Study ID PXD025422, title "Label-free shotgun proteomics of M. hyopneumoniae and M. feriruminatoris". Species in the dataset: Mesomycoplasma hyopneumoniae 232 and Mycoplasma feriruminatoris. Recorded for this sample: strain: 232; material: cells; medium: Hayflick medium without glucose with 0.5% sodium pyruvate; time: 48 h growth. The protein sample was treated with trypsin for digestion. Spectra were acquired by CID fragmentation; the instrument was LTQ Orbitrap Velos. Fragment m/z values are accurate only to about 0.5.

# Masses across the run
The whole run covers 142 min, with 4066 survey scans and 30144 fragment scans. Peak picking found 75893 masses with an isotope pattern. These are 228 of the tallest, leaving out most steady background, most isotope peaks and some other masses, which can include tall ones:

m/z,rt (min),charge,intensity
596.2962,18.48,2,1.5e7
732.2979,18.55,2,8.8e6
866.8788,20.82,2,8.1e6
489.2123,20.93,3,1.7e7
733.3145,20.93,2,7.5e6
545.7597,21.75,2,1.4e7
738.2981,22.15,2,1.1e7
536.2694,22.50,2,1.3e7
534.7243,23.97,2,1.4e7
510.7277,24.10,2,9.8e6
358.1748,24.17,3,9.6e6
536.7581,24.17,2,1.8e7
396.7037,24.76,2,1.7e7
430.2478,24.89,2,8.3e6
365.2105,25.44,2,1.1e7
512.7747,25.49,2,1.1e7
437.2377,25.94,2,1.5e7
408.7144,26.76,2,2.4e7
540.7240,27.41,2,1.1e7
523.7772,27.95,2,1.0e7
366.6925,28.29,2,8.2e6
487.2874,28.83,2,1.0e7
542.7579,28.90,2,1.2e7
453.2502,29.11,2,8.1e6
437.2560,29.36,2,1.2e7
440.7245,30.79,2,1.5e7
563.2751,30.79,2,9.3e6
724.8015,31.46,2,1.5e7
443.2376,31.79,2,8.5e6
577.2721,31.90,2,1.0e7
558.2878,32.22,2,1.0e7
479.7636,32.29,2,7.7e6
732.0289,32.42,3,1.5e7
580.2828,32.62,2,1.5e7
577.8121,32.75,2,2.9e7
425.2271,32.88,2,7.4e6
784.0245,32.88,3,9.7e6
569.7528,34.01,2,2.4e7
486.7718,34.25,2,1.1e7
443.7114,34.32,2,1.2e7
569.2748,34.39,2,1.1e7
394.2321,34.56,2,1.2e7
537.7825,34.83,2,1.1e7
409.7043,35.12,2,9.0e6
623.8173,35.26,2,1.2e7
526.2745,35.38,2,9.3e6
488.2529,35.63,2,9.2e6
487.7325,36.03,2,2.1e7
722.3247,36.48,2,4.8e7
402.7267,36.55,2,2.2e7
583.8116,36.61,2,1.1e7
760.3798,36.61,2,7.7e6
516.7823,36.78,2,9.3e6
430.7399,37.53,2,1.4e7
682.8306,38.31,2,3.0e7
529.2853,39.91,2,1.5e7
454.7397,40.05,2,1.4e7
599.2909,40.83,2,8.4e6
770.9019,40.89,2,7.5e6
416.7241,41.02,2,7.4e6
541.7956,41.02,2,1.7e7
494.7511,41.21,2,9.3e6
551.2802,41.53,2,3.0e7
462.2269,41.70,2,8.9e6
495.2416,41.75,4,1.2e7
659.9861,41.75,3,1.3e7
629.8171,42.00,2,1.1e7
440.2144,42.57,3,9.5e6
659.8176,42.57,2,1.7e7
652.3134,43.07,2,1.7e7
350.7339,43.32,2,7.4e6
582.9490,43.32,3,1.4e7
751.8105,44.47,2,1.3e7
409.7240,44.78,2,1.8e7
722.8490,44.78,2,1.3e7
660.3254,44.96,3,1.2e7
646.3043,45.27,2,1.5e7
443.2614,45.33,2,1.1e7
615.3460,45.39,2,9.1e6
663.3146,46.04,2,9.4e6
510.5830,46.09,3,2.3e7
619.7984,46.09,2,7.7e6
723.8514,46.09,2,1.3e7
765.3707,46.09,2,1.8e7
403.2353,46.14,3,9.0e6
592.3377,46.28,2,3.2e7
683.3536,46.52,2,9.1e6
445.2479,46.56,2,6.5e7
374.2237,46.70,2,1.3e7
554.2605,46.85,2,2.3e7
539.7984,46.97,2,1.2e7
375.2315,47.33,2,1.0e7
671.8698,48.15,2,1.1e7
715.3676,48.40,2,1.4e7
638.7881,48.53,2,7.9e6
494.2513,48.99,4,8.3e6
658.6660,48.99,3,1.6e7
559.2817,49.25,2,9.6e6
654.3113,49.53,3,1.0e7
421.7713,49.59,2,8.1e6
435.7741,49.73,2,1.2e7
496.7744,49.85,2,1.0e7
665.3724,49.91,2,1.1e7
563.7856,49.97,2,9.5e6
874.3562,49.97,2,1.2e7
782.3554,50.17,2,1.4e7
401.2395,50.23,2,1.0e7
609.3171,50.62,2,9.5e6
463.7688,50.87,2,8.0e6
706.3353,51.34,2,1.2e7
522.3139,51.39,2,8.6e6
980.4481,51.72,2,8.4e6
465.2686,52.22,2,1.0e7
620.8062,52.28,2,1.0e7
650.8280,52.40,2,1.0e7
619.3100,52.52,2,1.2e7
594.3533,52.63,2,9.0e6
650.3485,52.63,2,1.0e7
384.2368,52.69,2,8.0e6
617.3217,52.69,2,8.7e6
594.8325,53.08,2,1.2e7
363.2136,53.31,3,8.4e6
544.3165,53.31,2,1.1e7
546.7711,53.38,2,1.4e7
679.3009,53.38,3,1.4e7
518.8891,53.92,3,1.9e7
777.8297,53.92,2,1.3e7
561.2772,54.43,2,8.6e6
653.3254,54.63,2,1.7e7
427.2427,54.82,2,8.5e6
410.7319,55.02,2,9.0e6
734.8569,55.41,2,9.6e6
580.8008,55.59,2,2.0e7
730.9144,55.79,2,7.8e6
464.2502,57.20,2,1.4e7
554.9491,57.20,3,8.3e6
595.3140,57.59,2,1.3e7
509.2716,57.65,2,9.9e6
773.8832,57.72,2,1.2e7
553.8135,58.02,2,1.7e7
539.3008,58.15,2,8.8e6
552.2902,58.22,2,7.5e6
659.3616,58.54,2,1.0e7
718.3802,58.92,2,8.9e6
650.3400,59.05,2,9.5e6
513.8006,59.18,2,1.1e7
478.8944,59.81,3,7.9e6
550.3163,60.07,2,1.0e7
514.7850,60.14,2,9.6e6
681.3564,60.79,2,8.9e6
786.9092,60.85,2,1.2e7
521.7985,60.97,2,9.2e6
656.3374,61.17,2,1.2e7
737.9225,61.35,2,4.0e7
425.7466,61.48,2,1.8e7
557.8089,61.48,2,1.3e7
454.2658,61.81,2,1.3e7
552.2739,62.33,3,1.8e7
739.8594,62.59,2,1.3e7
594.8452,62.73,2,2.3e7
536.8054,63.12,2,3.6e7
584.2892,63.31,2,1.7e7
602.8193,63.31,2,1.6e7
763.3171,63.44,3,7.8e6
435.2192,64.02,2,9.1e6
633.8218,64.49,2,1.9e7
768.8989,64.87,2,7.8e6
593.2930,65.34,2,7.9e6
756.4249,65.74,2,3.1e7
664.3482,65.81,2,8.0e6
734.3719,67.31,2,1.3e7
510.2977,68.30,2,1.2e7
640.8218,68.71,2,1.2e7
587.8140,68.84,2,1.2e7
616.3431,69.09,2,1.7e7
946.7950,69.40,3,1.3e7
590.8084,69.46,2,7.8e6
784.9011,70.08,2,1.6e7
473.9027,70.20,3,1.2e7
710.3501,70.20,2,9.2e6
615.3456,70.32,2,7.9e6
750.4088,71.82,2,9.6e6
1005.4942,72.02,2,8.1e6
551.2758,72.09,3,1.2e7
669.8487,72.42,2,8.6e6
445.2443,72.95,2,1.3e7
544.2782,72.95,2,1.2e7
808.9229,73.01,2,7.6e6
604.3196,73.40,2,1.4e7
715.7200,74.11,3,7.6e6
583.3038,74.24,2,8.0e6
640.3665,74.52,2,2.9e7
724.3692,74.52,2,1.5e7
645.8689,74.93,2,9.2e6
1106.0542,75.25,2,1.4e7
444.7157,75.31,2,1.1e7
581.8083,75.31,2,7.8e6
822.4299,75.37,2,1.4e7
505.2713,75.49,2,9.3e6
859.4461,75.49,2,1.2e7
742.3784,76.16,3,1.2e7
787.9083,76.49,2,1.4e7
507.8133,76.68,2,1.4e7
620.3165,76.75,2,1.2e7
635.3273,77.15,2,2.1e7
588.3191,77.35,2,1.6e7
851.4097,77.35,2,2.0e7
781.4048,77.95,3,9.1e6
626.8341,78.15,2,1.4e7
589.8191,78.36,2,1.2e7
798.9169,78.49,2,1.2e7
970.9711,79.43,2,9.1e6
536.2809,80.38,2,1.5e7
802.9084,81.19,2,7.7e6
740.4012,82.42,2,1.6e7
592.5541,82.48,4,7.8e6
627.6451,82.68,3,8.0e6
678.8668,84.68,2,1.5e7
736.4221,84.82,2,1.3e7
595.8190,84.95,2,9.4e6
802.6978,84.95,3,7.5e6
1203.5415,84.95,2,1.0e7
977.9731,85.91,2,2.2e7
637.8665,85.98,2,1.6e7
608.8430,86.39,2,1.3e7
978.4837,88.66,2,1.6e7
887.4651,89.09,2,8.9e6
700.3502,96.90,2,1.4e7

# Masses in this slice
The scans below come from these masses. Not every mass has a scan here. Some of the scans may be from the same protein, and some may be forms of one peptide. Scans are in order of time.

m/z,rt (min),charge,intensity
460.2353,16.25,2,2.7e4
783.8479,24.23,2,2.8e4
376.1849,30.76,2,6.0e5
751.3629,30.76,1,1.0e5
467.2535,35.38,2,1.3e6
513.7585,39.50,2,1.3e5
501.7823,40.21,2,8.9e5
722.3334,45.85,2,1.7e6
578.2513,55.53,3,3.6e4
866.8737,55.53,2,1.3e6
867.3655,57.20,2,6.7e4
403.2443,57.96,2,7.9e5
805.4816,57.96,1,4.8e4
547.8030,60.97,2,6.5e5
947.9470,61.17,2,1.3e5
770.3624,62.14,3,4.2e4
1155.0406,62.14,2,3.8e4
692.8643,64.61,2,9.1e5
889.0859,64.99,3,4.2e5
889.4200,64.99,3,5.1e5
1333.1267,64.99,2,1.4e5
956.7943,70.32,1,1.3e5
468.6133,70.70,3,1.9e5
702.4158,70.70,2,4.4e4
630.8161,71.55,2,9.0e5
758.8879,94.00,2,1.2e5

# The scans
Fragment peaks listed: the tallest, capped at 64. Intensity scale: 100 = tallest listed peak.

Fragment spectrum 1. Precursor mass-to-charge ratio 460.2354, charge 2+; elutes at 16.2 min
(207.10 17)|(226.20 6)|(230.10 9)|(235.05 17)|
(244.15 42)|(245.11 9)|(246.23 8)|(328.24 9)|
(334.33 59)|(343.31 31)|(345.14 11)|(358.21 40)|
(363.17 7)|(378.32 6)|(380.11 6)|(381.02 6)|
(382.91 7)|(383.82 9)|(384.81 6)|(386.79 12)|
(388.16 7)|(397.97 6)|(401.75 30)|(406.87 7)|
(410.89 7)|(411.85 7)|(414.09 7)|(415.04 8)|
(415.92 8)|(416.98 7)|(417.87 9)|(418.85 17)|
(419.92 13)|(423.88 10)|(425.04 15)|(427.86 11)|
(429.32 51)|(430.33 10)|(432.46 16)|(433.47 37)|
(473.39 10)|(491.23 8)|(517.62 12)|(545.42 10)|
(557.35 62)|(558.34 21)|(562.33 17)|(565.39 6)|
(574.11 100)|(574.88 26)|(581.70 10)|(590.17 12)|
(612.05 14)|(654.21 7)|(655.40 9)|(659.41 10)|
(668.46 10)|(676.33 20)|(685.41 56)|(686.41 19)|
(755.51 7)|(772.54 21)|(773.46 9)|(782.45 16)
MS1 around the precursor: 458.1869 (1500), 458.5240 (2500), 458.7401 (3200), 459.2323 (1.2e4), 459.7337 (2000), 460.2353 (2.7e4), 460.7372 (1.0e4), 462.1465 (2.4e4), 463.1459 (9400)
Peak annotations:
y(2)	244.15
y(3)	358.21
y(4)	429.32
y(5)	557.35
y(6)	685.41
y(6)++	343.31
y(7)	772.54
y(7)++	386.79
b(2)	235.05
b(3)	363.17
b(4)	491.23
b(5)	562.33
b(6)	676.33
y(2)-H2O	226.20
b(3)-H2O	345.14
a(2)	207.10
y(4) isotope	430.33
y(5) isotope	558.34
y(6) isotope	686.41
Candidates, best first:
1) FSQQANPK (confidence 99%)

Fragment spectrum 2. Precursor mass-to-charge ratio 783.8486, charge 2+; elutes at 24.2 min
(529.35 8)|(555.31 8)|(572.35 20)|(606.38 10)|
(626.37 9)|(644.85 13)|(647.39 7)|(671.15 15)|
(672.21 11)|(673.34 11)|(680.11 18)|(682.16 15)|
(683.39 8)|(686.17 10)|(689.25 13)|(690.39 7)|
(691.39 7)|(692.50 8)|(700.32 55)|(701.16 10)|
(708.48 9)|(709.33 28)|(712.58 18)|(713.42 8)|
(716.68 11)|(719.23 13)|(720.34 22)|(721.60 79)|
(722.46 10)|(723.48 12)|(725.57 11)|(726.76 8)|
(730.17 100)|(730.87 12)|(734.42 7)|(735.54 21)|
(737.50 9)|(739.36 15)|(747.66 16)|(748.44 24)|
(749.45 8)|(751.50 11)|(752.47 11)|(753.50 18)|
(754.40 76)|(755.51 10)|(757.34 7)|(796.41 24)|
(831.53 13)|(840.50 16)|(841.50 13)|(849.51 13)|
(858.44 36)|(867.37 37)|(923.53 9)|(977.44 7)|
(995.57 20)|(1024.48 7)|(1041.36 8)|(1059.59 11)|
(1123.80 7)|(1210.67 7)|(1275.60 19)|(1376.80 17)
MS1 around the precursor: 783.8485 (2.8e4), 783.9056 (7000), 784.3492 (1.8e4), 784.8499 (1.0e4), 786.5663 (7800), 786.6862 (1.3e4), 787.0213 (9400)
Peak annotations:
y(7)	709.33
y(8)	796.41
y(9)	867.37
y(10)	995.57
y(12)	1210.67
b(5)	572.35
b(6)	700.32
b(8)	858.44
b(10)	1059.59
b(12)	1275.60
y(10)-H2O	977.44
b(5)-NH3	555.31
b(7)-H2O	753.50
b(7)-NH3	754.40
b(8)-H2O	840.50
b(6) isotope	701.16
b(7)-NH3 isotope	755.51
Candidates, best first:
1) LENSQQASSNSETTA (confidence 99%)

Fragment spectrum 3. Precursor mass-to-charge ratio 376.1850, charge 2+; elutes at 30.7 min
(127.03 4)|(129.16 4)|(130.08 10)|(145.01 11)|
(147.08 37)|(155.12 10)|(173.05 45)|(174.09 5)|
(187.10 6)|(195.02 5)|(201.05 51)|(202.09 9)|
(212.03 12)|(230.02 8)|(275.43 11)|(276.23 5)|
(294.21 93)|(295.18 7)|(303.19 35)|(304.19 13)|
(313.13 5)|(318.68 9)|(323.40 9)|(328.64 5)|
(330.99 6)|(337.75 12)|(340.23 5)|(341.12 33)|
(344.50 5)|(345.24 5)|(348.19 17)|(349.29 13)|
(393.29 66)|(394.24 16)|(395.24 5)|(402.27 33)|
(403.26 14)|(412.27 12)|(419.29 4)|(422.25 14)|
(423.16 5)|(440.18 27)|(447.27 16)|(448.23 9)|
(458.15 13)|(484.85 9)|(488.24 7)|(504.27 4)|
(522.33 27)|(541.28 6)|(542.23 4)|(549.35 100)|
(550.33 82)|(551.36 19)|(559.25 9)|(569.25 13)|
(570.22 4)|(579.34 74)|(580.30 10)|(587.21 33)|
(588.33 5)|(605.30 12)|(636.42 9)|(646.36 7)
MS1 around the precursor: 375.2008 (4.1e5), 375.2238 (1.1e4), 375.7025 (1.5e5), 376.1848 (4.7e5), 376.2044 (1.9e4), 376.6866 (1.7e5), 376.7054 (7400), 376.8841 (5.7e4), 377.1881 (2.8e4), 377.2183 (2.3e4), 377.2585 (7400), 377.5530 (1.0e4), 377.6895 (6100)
Peak annotations:
y(1)	147.08
y(2)	294.21
y(3)	393.29
y(4)	522.33
y(5)	579.34
y(6)	636.42
y(6)++	318.68
b(2)	173.05
b(3)	230.02
b(5)	458.15
b(6)	605.30
y(1)-H2O	129.16
y(1)-NH3	130.08
y(4)-H2O	504.27
b(2)-H2O	155.12
b(3)-H2O	212.03
b(4)-H2O	341.12
b(5)-H2O	440.18
a(2)	145.01
y(3) isotope	394.24
y(5) isotope	580.30
Candidates, best first:
1) DGGEVFK (confidence 99%)

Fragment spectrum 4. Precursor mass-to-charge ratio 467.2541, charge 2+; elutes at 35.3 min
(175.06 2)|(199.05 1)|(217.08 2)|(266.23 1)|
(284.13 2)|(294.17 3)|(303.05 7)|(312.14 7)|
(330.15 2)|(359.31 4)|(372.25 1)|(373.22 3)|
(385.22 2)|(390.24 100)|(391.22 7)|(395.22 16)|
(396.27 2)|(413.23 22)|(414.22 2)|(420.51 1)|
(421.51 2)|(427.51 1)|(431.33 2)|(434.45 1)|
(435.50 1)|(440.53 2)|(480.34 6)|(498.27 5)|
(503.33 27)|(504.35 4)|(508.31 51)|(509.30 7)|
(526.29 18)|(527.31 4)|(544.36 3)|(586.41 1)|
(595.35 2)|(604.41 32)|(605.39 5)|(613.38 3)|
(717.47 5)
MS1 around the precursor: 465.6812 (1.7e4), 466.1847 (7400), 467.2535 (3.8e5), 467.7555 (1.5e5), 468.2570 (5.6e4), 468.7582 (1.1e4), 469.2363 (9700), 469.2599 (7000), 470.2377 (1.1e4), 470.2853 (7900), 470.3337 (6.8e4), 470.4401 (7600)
Peak annotations:
y(3)	390.24
y(4)	503.33
y(5)	604.41
y(6)	717.47
y(6)++	359.31
b(4)	431.33
b(5)	544.36
y(3)-NH3	373.22
b(3)-H2O	312.14
b(4)-H2O	413.23
b(5)-H2O	526.29
b(6)-H2O	613.38
y(3) isotope	391.22
b(4)-H2O isotope	414.22
y(4) isotope	504.35
b(5)-H2O isotope	527.31
y(5) isotope	605.39
Candidates, best first:
1) ESITISQR (confidence 99%)

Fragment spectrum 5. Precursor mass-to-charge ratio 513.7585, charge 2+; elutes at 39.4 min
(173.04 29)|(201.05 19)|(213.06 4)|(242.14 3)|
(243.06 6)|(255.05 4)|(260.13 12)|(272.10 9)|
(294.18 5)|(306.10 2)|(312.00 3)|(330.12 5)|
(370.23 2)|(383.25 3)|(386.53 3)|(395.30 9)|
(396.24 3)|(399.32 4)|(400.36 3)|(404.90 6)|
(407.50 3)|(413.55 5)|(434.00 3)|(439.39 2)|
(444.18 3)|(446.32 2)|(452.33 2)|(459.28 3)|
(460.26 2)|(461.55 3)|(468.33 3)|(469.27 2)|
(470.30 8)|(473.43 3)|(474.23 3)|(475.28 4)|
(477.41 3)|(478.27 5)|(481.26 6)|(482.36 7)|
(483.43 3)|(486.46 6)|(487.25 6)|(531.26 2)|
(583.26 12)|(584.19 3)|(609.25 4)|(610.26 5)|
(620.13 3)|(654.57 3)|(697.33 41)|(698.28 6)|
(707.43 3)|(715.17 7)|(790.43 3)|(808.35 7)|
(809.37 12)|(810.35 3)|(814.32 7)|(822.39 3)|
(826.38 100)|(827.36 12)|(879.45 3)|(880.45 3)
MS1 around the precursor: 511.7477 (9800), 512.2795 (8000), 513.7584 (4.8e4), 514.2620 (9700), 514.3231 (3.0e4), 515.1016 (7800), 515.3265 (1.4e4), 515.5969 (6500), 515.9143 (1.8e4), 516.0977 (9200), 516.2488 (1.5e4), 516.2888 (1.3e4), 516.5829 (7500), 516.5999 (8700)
Peak annotations:
y(2)	294.18
y(3)	395.30
y(5)	583.26
y(6)	697.33
y(7)	826.38
y(8)++	470.30
b(2)	201.05
b(3)	330.12
b(4)	444.18
b(5)	531.26
y(4)-H2O	478.27
y(7)-H2O	808.35
y(7)-NH3	809.37
a(2)	173.04
y(3) isotope	396.24
y(5) isotope	584.19
y(6) isotope	698.28
y(7)-NH3 isotope	810.35
y(7) isotope	827.36
Candidates, best first:
1) SLENSTTFK (confidence 99%)

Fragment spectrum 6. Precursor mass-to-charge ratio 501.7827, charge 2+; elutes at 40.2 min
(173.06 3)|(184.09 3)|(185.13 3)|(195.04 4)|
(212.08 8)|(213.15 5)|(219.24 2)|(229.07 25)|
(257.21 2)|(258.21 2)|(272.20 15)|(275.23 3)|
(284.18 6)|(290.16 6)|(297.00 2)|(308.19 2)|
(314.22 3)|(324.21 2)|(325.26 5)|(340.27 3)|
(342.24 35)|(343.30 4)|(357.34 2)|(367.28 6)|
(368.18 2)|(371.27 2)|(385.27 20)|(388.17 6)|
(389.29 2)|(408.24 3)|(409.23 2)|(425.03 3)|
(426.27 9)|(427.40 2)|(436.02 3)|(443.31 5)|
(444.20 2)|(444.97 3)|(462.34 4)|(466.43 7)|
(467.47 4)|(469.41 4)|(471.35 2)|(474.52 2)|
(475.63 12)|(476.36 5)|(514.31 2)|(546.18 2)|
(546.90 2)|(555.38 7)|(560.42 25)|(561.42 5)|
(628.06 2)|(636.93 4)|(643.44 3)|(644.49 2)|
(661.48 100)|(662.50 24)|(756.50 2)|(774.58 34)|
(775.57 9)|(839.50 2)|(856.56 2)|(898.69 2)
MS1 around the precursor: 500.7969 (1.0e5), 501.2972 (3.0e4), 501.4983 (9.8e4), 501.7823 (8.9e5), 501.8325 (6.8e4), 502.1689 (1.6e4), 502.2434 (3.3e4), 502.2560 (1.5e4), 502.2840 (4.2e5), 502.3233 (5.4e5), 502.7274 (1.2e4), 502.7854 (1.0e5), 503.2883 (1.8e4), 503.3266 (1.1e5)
Peak annotations:
y(2)	275.23
y(5)	560.42
y(6)	661.48
y(7)	774.58
b(2)	229.07
b(3)	342.24
b(4)	443.31
b(5)	514.31
b(8)	856.56
y(2)-NH3	258.21
y(4)-H2O	471.35
y(6)-H2O	643.44
y(7)-H2O	756.50
b(2)-NH3	212.08
b(3)-H2O	324.21
b(3)-NH3	325.26
b(4)-NH3	426.27
b(8)-NH3	839.50
a(3)	314.22
b(4)-NH3 isotope	427.40
b(4) isotope	444.20
y(5) isotope	561.42
y(6) isotope	662.50
y(7) isotope	775.57
Candidates, best first:
1) NNITATLQK (confidence 99%)

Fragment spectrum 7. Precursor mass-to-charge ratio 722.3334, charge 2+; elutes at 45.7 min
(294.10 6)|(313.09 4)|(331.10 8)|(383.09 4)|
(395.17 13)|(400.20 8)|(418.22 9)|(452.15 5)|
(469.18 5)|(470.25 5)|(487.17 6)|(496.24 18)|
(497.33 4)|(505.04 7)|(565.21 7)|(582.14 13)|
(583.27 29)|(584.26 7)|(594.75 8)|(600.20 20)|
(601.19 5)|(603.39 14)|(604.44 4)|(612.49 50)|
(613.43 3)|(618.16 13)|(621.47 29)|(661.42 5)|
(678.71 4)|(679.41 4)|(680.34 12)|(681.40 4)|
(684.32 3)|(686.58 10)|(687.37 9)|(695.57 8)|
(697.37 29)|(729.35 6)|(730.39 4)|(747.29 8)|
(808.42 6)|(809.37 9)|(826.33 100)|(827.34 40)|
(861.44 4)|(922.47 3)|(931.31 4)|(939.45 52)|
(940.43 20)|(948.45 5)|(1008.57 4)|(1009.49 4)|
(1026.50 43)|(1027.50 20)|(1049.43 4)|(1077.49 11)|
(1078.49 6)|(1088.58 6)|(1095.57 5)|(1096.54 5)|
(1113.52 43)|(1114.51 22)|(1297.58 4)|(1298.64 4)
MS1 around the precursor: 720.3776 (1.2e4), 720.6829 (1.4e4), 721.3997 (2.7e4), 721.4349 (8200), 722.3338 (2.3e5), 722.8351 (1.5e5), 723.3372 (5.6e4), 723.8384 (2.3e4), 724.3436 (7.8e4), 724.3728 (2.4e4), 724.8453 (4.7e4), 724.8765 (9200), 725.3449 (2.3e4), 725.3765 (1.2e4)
Compared with scan 5, the neutral mass is about 417.15 Da heavier. The peaks in common include that scan's y(2), y(3), y(5), y(6), y(7) and y(8)++. Moved by the same mass: scan 5's b(2) to 618.16 (b(6) here), b(3) to 747.29 (b(7) here), b(4) to 861.44 (b(8) here), b(5) to 948.45 (b(9) here).
Peak annotations:
y(2)	294.10
y(3)	395.17
y(4)	496.24
y(5)	583.27
y(6)	697.37
y(7)	826.33
y(8)	939.45
y(8)++	470.25
y(9)	1026.50
y(10)	1113.52
y(11)++	621.47
b(3)	331.10
b(4)	418.22
b(6)	618.16
b(7)	747.29
b(8)	861.44
b(9)	948.45
b(10)	1049.43
b(12)	1297.58
y(5)-H2O	565.21
y(6)-H2O	679.41
y(6)-NH3	680.34
y(7)-H2O	808.42
y(7)-NH3	809.37
y(8)-NH3	922.47
y(9)-H2O	1008.57
y(10)-H2O	1095.57
y(10)-NH3	1096.54
y(11)-H2O++	612.49
b(3)-H2O	313.09
b(4)-H2O	400.20
b(5)-H2O	487.17
b(6)-H2O	600.20
b(7)-H2O	729.35
b(9)-NH3	931.31
y(4) isotope	497.33
y(5) isotope	584.26
y(6)-NH3 isotope	681.40
y(7) isotope	827.34
y(8) isotope	940.43
y(9) isotope	1027.50
y(10) isotope	1114.51
b(12) isotope	1298.64
Candidates, best first:
1) SDQSSLENSTTFK (confidence 99%)

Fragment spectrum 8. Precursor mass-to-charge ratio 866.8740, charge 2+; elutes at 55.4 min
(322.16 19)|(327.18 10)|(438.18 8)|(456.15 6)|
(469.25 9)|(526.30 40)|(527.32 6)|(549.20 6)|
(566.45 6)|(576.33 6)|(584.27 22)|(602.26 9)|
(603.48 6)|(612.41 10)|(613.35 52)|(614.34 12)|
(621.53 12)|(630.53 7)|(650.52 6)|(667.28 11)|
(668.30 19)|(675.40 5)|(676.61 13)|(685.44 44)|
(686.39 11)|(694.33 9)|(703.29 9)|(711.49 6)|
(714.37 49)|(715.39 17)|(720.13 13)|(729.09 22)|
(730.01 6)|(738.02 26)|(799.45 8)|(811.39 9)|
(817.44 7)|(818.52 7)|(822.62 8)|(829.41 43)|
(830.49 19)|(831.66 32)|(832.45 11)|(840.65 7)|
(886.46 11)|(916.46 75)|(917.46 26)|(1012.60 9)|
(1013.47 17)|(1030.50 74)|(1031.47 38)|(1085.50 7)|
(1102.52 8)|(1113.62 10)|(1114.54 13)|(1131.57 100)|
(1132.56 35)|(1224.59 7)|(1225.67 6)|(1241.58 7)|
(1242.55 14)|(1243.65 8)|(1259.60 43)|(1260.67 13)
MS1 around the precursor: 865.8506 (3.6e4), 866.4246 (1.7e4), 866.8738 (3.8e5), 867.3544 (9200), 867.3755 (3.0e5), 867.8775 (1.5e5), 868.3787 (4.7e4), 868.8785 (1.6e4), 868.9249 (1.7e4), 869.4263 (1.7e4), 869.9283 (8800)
Peak annotations:
y(2)	322.16
y(3)	469.25
y(4)	526.30
y(5)	613.35
y(6)	714.37
y(7)	829.41
y(8)	916.46
y(9)	1030.50
y(10)	1131.57
y(10)++	566.45
y(11)	1259.60
y(11)++	630.53
y(12)++	694.33
y(13)++	738.02
b(5)	602.26
b(6)	703.29
b(7)	817.44
y(7)-H2O	811.39
y(9)-NH3	1013.47
y(10)-NH3	1114.54
y(11)-H2O	1241.58
y(11)-NH3	1242.55
b(4)-H2O	456.15
b(5)-H2O	584.27
b(7)-H2O	799.45
b(8)-H2O	886.46
b(10)-H2O	1102.52
a(6)	675.40
b(6)-H2O or y(12)-H2O++	685.44
y(4) isotope	527.32
y(5) isotope	614.34
y(6) isotope	715.39
y(7) isotope	830.49
y(8) isotope	917.46
y(9) isotope	1031.47
y(10) isotope	1132.56
y(11)-NH3 isotope	1243.65
y(11) isotope	1260.67
Candidates, best first:
1) EESQQTNSDTSGFFR (confidence 99%)

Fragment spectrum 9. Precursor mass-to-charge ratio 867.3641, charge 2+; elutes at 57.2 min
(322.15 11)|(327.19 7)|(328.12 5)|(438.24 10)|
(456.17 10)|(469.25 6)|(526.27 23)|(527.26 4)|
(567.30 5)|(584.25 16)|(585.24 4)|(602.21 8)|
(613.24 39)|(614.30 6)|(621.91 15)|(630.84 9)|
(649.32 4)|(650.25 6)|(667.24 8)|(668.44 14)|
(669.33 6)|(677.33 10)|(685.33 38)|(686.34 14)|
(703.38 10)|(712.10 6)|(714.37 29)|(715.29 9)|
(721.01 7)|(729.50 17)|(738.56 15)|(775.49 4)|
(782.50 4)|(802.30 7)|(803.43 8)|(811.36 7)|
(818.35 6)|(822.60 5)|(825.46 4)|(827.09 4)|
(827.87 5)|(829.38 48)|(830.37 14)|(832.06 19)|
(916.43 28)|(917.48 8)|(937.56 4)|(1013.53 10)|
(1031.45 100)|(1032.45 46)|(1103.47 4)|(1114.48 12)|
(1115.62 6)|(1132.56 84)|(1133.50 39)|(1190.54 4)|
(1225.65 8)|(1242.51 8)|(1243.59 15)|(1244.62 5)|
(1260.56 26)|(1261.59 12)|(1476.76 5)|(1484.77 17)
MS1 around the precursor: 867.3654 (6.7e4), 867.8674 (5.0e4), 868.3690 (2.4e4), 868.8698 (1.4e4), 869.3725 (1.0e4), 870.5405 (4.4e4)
Compared with scan 8, the neutral mass is about 0.98 Da heavier. The peaks in common include that scan's y(2), y(3), y(4), y(5), y(6), y(7), y(8) and y(11)++.
Peak annotations:
y(2)	322.15
y(3)	469.25
y(4)	526.27
y(5)	613.24
y(6)	714.37
y(7)	829.38
y(8)	916.43
y(9)	1031.45
y(10)	1132.56
y(11)	1260.56
y(11)++	630.84
y(13)++	738.56
b(5)	602.21
b(6)	703.38
b(7)	818.35
y(7)-H2O	811.36
y(9)-H2O	1013.53
y(10)-H2O	1114.48
y(11)-H2O	1242.51
y(11)-NH3	1243.59
y(11)-H2O++	621.91
y(13)-H2O++	729.50
b(4)-H2O	456.17
b(5)-H2O	584.25
b(6)-H2O	685.33
b(10)-H2O	1103.47
b(11)-H2O	1190.54
y(4) isotope	527.26
y(5) isotope	614.30
y(6) isotope	715.29
y(7) isotope	830.37
y(8) isotope	917.48
y(9) isotope	1032.45
y(10)-H2O isotope	1115.62
y(10) isotope	1133.50
y(11)-NH3 isotope	1244.62
y(11) isotope	1261.59
Candidates, best first:
1) EESQQTN[Deamidated]SDTSGFFR (confidence 99%)

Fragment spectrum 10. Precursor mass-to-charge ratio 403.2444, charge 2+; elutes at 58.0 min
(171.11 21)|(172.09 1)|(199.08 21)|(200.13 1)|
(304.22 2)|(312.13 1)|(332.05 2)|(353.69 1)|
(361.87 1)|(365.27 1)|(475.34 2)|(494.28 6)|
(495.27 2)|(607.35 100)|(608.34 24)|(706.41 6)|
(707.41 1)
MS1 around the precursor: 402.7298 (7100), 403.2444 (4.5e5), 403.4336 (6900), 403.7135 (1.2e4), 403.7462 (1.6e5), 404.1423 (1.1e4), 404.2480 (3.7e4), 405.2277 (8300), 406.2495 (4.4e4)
Peak annotations:
y(4)	494.28
y(5)	607.35
y(6)	706.41
b(2)	199.08
a(2)	171.11
y(4) isotope	495.27
y(5) isotope	608.34
y(6) isotope	707.41
Candidates, best first:
1) VVLEFAK (confidence 99%)

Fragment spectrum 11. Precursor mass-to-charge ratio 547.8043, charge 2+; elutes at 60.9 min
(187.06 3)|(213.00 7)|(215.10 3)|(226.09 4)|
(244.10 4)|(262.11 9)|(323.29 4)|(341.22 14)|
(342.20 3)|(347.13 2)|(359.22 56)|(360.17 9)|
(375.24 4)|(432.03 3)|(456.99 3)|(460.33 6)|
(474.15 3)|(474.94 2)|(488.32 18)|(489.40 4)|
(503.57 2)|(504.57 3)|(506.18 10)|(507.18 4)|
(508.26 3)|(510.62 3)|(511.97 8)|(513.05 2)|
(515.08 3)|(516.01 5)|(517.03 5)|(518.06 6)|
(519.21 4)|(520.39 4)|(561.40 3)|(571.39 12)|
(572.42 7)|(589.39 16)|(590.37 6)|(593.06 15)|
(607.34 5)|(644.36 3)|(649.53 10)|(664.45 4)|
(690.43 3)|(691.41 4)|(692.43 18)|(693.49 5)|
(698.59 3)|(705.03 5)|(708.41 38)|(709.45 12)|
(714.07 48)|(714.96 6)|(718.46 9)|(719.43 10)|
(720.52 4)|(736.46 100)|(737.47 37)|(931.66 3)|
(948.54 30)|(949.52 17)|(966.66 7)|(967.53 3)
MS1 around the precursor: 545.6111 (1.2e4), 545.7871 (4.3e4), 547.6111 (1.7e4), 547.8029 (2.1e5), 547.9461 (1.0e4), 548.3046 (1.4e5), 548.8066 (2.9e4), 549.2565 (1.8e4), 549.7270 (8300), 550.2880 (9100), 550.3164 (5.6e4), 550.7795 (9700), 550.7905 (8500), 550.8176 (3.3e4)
Peak annotations:
y(2)	262.11
y(3)	359.22
y(4)	506.18
y(5)	607.34
b(3)	375.24
b(4)	488.32
b(5)	589.39
b(6)	736.46
b(8)	948.54
y(2)-H2O	244.10
y(3)-H2O	341.22
b(5)-H2O	571.39
b(6)-H2O	718.46
b(6)-NH3	719.43
a(4)	460.33
a(5)	561.40
a(6)	708.41
y(3) isotope	360.17
b(4) isotope	489.40
y(4) isotope	507.18
b(6) isotope	737.47
b(8) isotope	949.52
Candidates, best first:
1) RAFITFPDK (confidence 99%)

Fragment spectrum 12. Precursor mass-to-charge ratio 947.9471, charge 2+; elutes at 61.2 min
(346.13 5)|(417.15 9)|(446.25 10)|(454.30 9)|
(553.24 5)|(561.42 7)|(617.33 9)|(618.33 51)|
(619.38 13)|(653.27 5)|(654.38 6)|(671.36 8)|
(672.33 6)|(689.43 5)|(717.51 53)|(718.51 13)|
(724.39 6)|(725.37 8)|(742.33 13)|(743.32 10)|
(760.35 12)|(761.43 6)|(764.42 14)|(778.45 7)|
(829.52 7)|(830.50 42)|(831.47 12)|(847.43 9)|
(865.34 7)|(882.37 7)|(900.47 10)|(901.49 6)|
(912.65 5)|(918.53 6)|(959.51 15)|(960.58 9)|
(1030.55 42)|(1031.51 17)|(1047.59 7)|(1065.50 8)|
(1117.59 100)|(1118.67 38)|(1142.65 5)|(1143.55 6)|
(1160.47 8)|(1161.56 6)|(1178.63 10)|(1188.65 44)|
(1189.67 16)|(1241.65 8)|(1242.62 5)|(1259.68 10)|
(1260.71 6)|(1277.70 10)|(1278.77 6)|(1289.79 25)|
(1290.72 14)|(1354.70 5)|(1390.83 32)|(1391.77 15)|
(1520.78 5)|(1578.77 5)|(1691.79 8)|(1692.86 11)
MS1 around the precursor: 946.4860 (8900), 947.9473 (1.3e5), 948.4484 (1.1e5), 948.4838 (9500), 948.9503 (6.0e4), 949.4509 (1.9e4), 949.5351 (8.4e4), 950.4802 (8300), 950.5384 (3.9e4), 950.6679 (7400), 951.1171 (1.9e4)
Peak annotations:
y(4)	446.25
y(5)	561.42
y(6)	618.33
y(7)	717.51
y(8)	830.50
y(9)	959.51
y(10)	1030.55
y(11)	1117.59
y(12)	1188.65
y(13)	1289.79
y(14)	1390.83
b(8)	778.45
b(9)	865.34
b(11)	1065.50
b(12)	1178.63
b(13)	1277.70
b(16)	1578.77
b(17)	1691.79
b(7)-H2O	689.43
b(8)-H2O	760.35
b(9)-H2O	847.43
b(10)-H2O	918.53
b(11)-H2O	1047.59
b(12)-H2O	1160.47
b(13)-H2O	1259.68
y(6) isotope	619.38
y(7) isotope	718.51
y(8) isotope	831.47
y(9) isotope	960.58
y(10) isotope	1031.51
y(11) isotope	1118.67
y(12) isotope	1189.67
b(13) isotope	1278.77
y(13) isotope	1290.72
y(14) isotope	1391.77
Candidates, best first:
1) SSNSETTASAEIVGDEIGK (confidence 99%)

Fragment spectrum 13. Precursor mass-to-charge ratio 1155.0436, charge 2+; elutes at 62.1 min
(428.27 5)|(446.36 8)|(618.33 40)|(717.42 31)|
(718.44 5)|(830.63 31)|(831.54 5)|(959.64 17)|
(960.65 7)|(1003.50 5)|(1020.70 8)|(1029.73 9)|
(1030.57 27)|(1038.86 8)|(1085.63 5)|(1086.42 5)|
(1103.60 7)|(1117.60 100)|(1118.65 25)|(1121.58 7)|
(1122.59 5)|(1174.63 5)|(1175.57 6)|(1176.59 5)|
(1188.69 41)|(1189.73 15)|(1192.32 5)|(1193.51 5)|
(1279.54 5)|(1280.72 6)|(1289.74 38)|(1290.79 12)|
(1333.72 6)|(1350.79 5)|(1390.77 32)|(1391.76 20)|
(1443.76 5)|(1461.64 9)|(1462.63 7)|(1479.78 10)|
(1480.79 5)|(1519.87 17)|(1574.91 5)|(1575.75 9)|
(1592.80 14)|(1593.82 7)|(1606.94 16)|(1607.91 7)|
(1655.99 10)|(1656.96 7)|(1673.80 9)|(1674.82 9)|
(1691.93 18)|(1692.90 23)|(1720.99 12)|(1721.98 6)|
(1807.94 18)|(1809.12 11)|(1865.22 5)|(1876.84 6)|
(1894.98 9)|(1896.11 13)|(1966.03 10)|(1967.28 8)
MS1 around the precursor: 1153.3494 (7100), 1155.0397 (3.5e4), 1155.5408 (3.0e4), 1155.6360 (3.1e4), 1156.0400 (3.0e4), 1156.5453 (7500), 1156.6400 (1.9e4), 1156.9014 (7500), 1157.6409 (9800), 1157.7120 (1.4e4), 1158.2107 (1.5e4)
Relative to scan 12, the neutral mass is about 414.19 Da heavier. Recurring here: scan 12's y(7), y(8), y(9), y(10), y(11), y(12), y(13) and y(14). Shifted by that mass: scan 12's b(9) to 1279.54 (b(13) here), b(11) to 1479.78 (b(15) here), b(12) to 1592.80 (b(16) here), b(13) to 1691.93 (b(17) here).
Peak annotations:
y(4)	446.36
y(6)	618.33
y(7)	717.42
y(8)	830.63
y(9)	959.64
y(10)	1030.57
y(11)	1117.60
y(12)	1188.69
y(13)	1289.74
y(14)	1390.77
y(15)	1519.87
y(16)	1606.94
y(17)	1720.99
y(18)	1807.94
y(19)	1894.98
y(20)	1966.03
b(10)	1020.70
b(11)	1121.58
b(13)	1279.54
b(14)	1350.79
b(15)	1479.78
b(16)	1592.80
b(17)	1691.93
y(4)-H2O	428.27
y(19)-H2O	1876.84
y(21)-H2O++	1038.86
b(10)-NH3	1003.50
b(11)-H2O	1103.60
b(12)-H2O	1174.63
b(12)-NH3	1175.57
b(14)-NH3	1333.72
b(15)-H2O	1461.64
b(16)-H2O	1574.91
b(16)-NH3	1575.75
b(17)-H2O	1673.80
y(7) isotope	718.44
y(8) isotope	831.54
y(9) isotope	960.65
y(11) isotope	1118.65
b(11) isotope	1122.59
b(12)-NH3 isotope	1176.59
y(12) isotope	1189.73
y(13) isotope	1290.79
y(14) isotope	1391.76
b(15) isotope	1480.79
b(16) isotope	1593.82
y(16) isotope	1607.91
y(17) isotope	1721.98
y(18) isotope	1809.12
Candidates, best first:
1) SQQASSNSETTASAEIVGDEIGK (confidence 99%)

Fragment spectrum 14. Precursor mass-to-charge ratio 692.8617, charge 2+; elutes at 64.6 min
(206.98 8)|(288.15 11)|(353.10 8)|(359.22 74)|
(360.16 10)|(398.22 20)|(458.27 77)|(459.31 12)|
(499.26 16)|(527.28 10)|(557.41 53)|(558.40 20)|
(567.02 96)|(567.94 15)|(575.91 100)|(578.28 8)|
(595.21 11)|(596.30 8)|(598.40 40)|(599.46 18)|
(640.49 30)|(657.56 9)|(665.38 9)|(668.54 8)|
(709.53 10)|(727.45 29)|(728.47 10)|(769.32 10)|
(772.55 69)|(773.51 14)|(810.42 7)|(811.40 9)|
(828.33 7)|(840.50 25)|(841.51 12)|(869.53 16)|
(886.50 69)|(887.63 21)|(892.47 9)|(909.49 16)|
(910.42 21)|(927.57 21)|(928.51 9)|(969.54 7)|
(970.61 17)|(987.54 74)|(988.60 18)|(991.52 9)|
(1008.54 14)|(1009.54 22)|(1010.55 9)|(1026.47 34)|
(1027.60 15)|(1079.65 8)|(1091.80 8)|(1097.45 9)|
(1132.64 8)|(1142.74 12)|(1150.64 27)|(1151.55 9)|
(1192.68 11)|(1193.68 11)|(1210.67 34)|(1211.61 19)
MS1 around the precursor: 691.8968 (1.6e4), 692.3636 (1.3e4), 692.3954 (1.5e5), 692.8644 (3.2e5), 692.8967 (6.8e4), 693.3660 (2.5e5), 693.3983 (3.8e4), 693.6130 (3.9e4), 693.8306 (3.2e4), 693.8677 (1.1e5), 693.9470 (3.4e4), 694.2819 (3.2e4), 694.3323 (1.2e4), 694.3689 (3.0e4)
Peak annotations:
y(2)	288.15
y(3)	359.22
y(4)	458.27
y(5)	557.41
y(7)	772.55
y(8)	886.50
y(9)	987.54
y(10)	1150.64
y(10)++	575.91
b(3)	398.22
b(4)	499.26
b(7)	828.33
b(8)	927.57
b(9)	1026.47
b(10)	1097.45
b(11)	1210.67
y(8)-NH3	869.53
y(9)-H2O	969.54
y(10)-H2O	1132.64
y(10)-H2O++	567.02
y(11)-H2O++	640.49
b(5)-H2O	595.21
b(7)-H2O	810.42
b(7)-NH3	811.40
b(8)-H2O	909.49
b(8)-NH3	910.42
b(9)-H2O	1008.54
b(9)-NH3	1009.54
b(11)-H2O	1192.68
b(11)-NH3	1193.68
y(3) isotope	360.16
y(4) isotope	459.31
y(5) isotope	558.40
y(7) isotope	773.51
y(8) isotope	887.63
b(8) isotope	928.51
y(9) isotope	988.60
b(9)-NH3 isotope	1010.55
b(9) isotope	1027.60
y(10) isotope	1151.55
b(11) isotope	1211.61
Candidates, best first:
1) SFYTNSQVVAIR (confidence 99%)

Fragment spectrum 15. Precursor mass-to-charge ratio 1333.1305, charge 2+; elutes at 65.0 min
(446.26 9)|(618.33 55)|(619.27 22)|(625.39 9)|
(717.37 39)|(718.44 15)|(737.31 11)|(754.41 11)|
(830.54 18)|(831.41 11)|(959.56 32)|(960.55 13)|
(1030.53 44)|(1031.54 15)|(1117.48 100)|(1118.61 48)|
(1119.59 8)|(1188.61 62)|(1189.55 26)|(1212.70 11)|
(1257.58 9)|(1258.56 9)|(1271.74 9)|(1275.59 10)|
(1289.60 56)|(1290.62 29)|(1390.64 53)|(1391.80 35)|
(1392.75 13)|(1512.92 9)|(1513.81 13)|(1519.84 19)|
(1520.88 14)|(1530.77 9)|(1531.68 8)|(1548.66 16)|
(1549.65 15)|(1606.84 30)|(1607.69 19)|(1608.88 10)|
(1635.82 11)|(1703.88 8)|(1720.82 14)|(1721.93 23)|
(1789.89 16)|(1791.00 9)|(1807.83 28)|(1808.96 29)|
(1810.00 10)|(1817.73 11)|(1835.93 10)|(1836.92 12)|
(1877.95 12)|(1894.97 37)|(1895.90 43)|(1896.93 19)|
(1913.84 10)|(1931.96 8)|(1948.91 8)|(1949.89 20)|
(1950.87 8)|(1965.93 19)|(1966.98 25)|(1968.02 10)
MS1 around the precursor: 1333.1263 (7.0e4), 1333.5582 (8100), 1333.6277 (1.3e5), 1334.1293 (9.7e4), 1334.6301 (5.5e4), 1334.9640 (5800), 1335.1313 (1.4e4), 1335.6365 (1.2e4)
Relative to scan 13, this peptide measures about 356.17 Da heavier. Recurring here: scan 13's y(13), y(14), y(15), y(16), y(17), y(18), y(19) and y(20). Moved by the same mass: scan 13's b(13) to 1635.82 (b(16) here), b(15) to 1835.93 (b(18) here), b(16) to 1948.91 (b(19) here).
Peak annotations:
y(4)	446.26
y(6)	618.33
y(7)	717.37
y(8)	830.54
y(9)	959.56
y(10)	1030.53
y(11)	1117.48
y(12)	1188.61
y(13)	1289.60
y(14)	1390.64
y(15)	1519.84
y(16)	1606.84
y(17)	1720.82
y(18)	1807.83
y(19)	1894.97
y(20)	1965.93
b(12)	1275.59
b(15)	1548.66
b(16)	1635.82
b(18)	1835.93
b(19)	1948.91
y(13)-H2O	1271.74
y(17)-NH3	1703.88
y(18)-H2O	1789.89
y(19)-NH3	1877.95
b(7)-NH3	754.41
b(12)-H2O	1257.58
b(18)-H2O	1817.73
y(6) isotope	619.27
y(7) isotope	718.44
y(8) isotope	831.41
y(9) isotope	960.55
y(10) isotope	1031.54
y(11) isotope	1118.61
y(12) isotope	1189.55
y(13) isotope	1290.62
y(14) isotope	1391.80
y(15) isotope	1520.88
b(15) isotope	1549.65
y(16) isotope	1607.69
y(18)-H2O isotope	1791.00
y(18) isotope	1808.96
b(18) isotope	1836.92
y(19) isotope	1895.90
y(20) isotope	1966.98
Candidates, best first:
1) LENSQQASSNSETTASAEIVGDEIGK (confidence 99%)

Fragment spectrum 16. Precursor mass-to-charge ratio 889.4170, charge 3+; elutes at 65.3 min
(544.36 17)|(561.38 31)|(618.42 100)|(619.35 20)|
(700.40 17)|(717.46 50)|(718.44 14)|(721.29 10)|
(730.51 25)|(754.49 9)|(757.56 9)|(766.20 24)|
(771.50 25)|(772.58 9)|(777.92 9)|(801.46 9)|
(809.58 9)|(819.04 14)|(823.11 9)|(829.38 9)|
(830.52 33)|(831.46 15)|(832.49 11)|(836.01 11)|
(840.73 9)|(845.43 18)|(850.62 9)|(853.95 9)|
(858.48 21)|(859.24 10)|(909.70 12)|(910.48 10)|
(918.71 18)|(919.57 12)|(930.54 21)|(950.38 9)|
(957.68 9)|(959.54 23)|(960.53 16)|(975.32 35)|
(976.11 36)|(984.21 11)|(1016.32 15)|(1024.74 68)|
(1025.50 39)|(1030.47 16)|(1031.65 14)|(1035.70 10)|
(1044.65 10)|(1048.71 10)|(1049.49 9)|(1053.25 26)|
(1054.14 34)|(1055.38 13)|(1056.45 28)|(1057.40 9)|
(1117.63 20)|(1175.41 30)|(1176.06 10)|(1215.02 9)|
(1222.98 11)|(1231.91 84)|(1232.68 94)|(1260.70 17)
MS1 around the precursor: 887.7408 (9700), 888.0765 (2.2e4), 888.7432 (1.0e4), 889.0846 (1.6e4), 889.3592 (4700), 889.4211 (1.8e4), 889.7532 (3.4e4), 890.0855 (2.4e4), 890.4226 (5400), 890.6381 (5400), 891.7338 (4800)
Against scan 15, the neutral mass is about 0.98 Da heavier. The peaks in common include that scan's y(6), y(7), y(8), y(9), y(10) and y(11).
Peak annotations:
y(5)	561.38
y(6)	618.42
y(7)	717.46
y(8)	830.52
y(9)	959.54
y(10)	1030.47
y(11)	1117.63
y(20)++	984.21
b(6)	700.40
b(7)	771.50
b(8)	858.48
b(16)++	819.04
b(23)++	1175.41
b(24)++	1231.91
b(25)++	1260.70
b(21)-H2O++	1044.65
y(5)-NH3 or a(5)	544.36
b(19)++ or y(20)-H2O++	975.32
y(6) isotope	619.35
y(7) isotope	718.44
b(7) isotope	772.58
y(8) isotope	831.46
y(9) isotope	960.53
Candidates, best first:
1) LENSQQASSN[Deamidated]SETTASAEIVGDEIGK (confidence 65%)
2) LEN[Deamidated]SQQASSNSETTASAEIVGDEIGK (confidence 5%)

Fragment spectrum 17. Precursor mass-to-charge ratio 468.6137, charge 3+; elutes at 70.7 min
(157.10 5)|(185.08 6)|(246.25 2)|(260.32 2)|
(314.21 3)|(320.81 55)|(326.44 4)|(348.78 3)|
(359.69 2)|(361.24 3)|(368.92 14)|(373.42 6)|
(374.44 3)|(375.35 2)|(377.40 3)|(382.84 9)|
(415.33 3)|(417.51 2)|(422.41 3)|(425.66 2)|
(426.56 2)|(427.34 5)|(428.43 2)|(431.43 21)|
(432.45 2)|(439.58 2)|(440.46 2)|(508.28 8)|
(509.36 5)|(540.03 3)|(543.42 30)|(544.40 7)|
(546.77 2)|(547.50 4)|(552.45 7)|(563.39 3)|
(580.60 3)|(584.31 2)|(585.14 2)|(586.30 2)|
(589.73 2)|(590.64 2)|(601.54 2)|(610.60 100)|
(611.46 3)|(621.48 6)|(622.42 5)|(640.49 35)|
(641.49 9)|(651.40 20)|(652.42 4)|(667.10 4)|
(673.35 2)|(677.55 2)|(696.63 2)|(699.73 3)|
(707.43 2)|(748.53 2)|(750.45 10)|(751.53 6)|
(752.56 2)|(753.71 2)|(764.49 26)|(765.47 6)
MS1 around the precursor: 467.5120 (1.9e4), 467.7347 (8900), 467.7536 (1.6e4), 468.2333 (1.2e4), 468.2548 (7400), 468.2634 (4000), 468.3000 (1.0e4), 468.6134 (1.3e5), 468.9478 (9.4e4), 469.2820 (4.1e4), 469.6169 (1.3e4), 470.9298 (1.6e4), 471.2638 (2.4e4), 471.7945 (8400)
Peak annotations:
y(5)	543.42
y(6)	640.49
y(6)++	320.81
y(7)++	377.40
y(11)++	610.60
y(12)++	667.10
b(2)	185.08
b(6)	651.40
b(7)	764.49
b(7)++	382.84
b(8)++	431.43
y(5) isotope	544.40
y(6) isotope	641.49
b(6) isotope	652.42
b(7) isotope	765.47
Candidates, best first:
1) AISHLELPPVSIK (confidence 99%)

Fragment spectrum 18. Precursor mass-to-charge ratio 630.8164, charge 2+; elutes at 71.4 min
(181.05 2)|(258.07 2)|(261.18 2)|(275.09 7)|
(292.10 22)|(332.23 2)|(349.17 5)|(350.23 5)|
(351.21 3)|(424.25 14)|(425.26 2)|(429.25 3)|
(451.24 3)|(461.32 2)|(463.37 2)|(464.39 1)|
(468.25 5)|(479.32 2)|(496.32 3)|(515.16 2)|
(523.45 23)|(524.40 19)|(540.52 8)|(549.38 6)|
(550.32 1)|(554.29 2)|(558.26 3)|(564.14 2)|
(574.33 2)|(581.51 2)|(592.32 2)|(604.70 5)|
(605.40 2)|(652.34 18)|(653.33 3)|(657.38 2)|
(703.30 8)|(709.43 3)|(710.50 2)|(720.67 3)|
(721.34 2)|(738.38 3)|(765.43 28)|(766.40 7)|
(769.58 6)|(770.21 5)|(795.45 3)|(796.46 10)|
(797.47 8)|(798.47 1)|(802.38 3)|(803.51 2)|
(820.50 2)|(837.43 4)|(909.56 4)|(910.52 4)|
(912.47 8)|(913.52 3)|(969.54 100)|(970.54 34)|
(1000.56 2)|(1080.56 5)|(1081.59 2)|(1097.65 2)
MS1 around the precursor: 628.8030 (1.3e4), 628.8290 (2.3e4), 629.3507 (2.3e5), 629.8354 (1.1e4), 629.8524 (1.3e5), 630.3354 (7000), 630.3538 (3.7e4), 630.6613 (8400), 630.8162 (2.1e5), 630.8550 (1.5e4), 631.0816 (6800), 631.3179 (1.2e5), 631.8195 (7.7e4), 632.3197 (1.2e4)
Peak annotations:
y(2)	261.18
y(3)	424.25
y(4)	523.45
y(5)	652.34
y(6)	765.43
y(7)	912.47
y(8)	969.54
y(9)++	549.38
b(2)	292.10
b(3)	349.17
b(4)	496.32
b(6)	738.38
b(7)	837.43
b(8)	1000.56
y(9)-NH3	1080.56
b(2)-NH3	275.09
b(3)-NH3	332.23
b(5)-NH3	592.32
b(6)-NH3	721.34
b(7)-NH3	820.50
a(4)	468.25
y(3) isotope	425.26
y(5) isotope	653.33
y(6) isotope	766.40
y(7) isotope	913.52
y(8) isotope	970.54
y(9)-NH3 isotope	1081.59
Candidates, best first:
1) YQGFLEVYNK (confidence 99%)

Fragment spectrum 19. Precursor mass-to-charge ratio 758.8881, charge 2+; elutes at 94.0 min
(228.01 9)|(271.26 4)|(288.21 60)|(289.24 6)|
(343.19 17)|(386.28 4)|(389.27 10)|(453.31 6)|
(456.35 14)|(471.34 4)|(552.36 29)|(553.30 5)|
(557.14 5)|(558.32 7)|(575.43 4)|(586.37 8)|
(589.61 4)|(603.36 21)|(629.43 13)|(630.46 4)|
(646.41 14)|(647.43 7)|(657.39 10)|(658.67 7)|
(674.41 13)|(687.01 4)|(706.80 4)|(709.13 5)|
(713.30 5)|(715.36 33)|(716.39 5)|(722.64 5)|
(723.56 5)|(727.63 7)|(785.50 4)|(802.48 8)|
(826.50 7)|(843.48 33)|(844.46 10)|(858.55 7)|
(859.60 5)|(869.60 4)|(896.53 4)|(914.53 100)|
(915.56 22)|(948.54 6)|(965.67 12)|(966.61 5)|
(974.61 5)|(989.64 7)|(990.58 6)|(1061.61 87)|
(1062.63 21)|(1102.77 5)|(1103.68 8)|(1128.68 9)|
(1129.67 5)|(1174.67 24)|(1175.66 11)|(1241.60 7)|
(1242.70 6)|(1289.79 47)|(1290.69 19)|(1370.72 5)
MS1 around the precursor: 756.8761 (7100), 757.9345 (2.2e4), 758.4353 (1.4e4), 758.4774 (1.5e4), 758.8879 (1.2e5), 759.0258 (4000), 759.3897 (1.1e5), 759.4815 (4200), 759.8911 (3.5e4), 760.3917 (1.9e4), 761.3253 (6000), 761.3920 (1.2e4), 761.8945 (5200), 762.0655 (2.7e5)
Peak annotations:
y(3)	389.27
y(4)	552.36
y(5)	715.36
y(6)	843.48
y(7)	914.53
y(8)	1061.61
y(9)	1174.67
y(10)	1289.79
b(2)	228.01
b(3)	343.19
b(4)	456.35
b(5)	603.36
b(6)	674.41
b(7)	802.48
b(8)	965.67
b(9)	1128.68
b(10)	1241.60
b(11)	1370.72
y(6)-NH3	826.50
y(7)-H2O	896.53
b(5)-NH3	586.37
b(6)-NH3	657.39
b(7)-NH3	785.50
b(8)-NH3	948.54
a(5)	575.43
a(6)	646.41
y(4) isotope	553.30
y(5) isotope	716.39
y(6) isotope	844.46
y(7) isotope	915.56
b(8) isotope	966.61
y(8) isotope	1062.63
b(9) isotope	1129.67
y(9) isotope	1175.66
b(10) isotope	1242.70
y(10) isotope	1290.69
Candidates, best first:
1) NLDLFAQYYIEK (confidence 99%)

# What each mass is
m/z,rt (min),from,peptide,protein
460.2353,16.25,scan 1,FSQQANPK,mhp446
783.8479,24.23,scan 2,LENSQQASSNSETTA,mhp446
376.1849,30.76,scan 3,DGGEVFK,mhp446
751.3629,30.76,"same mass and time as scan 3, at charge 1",DGGEVFK,mhp446
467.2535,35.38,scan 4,ESITISQR,mhp446
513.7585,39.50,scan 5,SLENSTTFK,mhp446
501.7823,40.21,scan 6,NNITATLQK,mhp446
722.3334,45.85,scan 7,SDQSSLENSTTFK,mhp446
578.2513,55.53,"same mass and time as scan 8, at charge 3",EESQQTNSDTSGFFR,mhp446
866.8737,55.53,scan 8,EESQQTNSDTSGFFR,mhp446
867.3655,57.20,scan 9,EESQQTN[Deamidated]SDTSGFFR,mhp446
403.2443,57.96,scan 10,VVLEFAK,mhp446
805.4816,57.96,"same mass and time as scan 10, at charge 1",VVLEFAK,mhp446
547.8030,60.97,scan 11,RAFITFPDK,mhp446
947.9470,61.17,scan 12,SSNSETTASAEIVGDEIGK,mhp446
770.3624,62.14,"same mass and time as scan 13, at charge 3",SQQASSNSETTASAEIVGDEIGK,mhp446
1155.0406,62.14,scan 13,SQQASSNSETTASAEIVGDEIGK,mhp446
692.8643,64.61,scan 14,SFYTNSQVVAIR,mhp446
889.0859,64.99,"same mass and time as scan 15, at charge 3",LENSQQASSNSETTASAEIVGDEIGK,mhp446
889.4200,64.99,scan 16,LENSQQASSN[Deamidated]SETTASAEIVGDEIGK (uncertain),"mhp446, if the peptide is right"
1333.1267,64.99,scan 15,LENSQQASSNSETTASAEIVGDEIGK,mhp446
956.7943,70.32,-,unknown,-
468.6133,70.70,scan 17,AISHLELPPVSIK,mhp446
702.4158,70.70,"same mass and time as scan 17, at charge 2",AISHLELPPVSIK,mhp446
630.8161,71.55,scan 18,YQGFLEVYNK,mhp446
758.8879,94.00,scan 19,NLDLFAQYYIEK,mhp446

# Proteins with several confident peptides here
- Scans 1, 2, 3, 4, 5, 6, 7, 8, 9, 10, 11, 12, 13, 14, 15, 17, 18 and 19: 17 peptides of DUF1410 domain-containing protein (mhp446, Q600K9, Mesomycoplasma hyopneumoniae). These scans cover residues 1956-1962, 2009-2021, 2026-2037, 2052-2083, 2102-2108, 2110-2119, 2139-2147, 2185-2217 and 2250-2275 of its 3834 residues. Scan 16 may belong here too.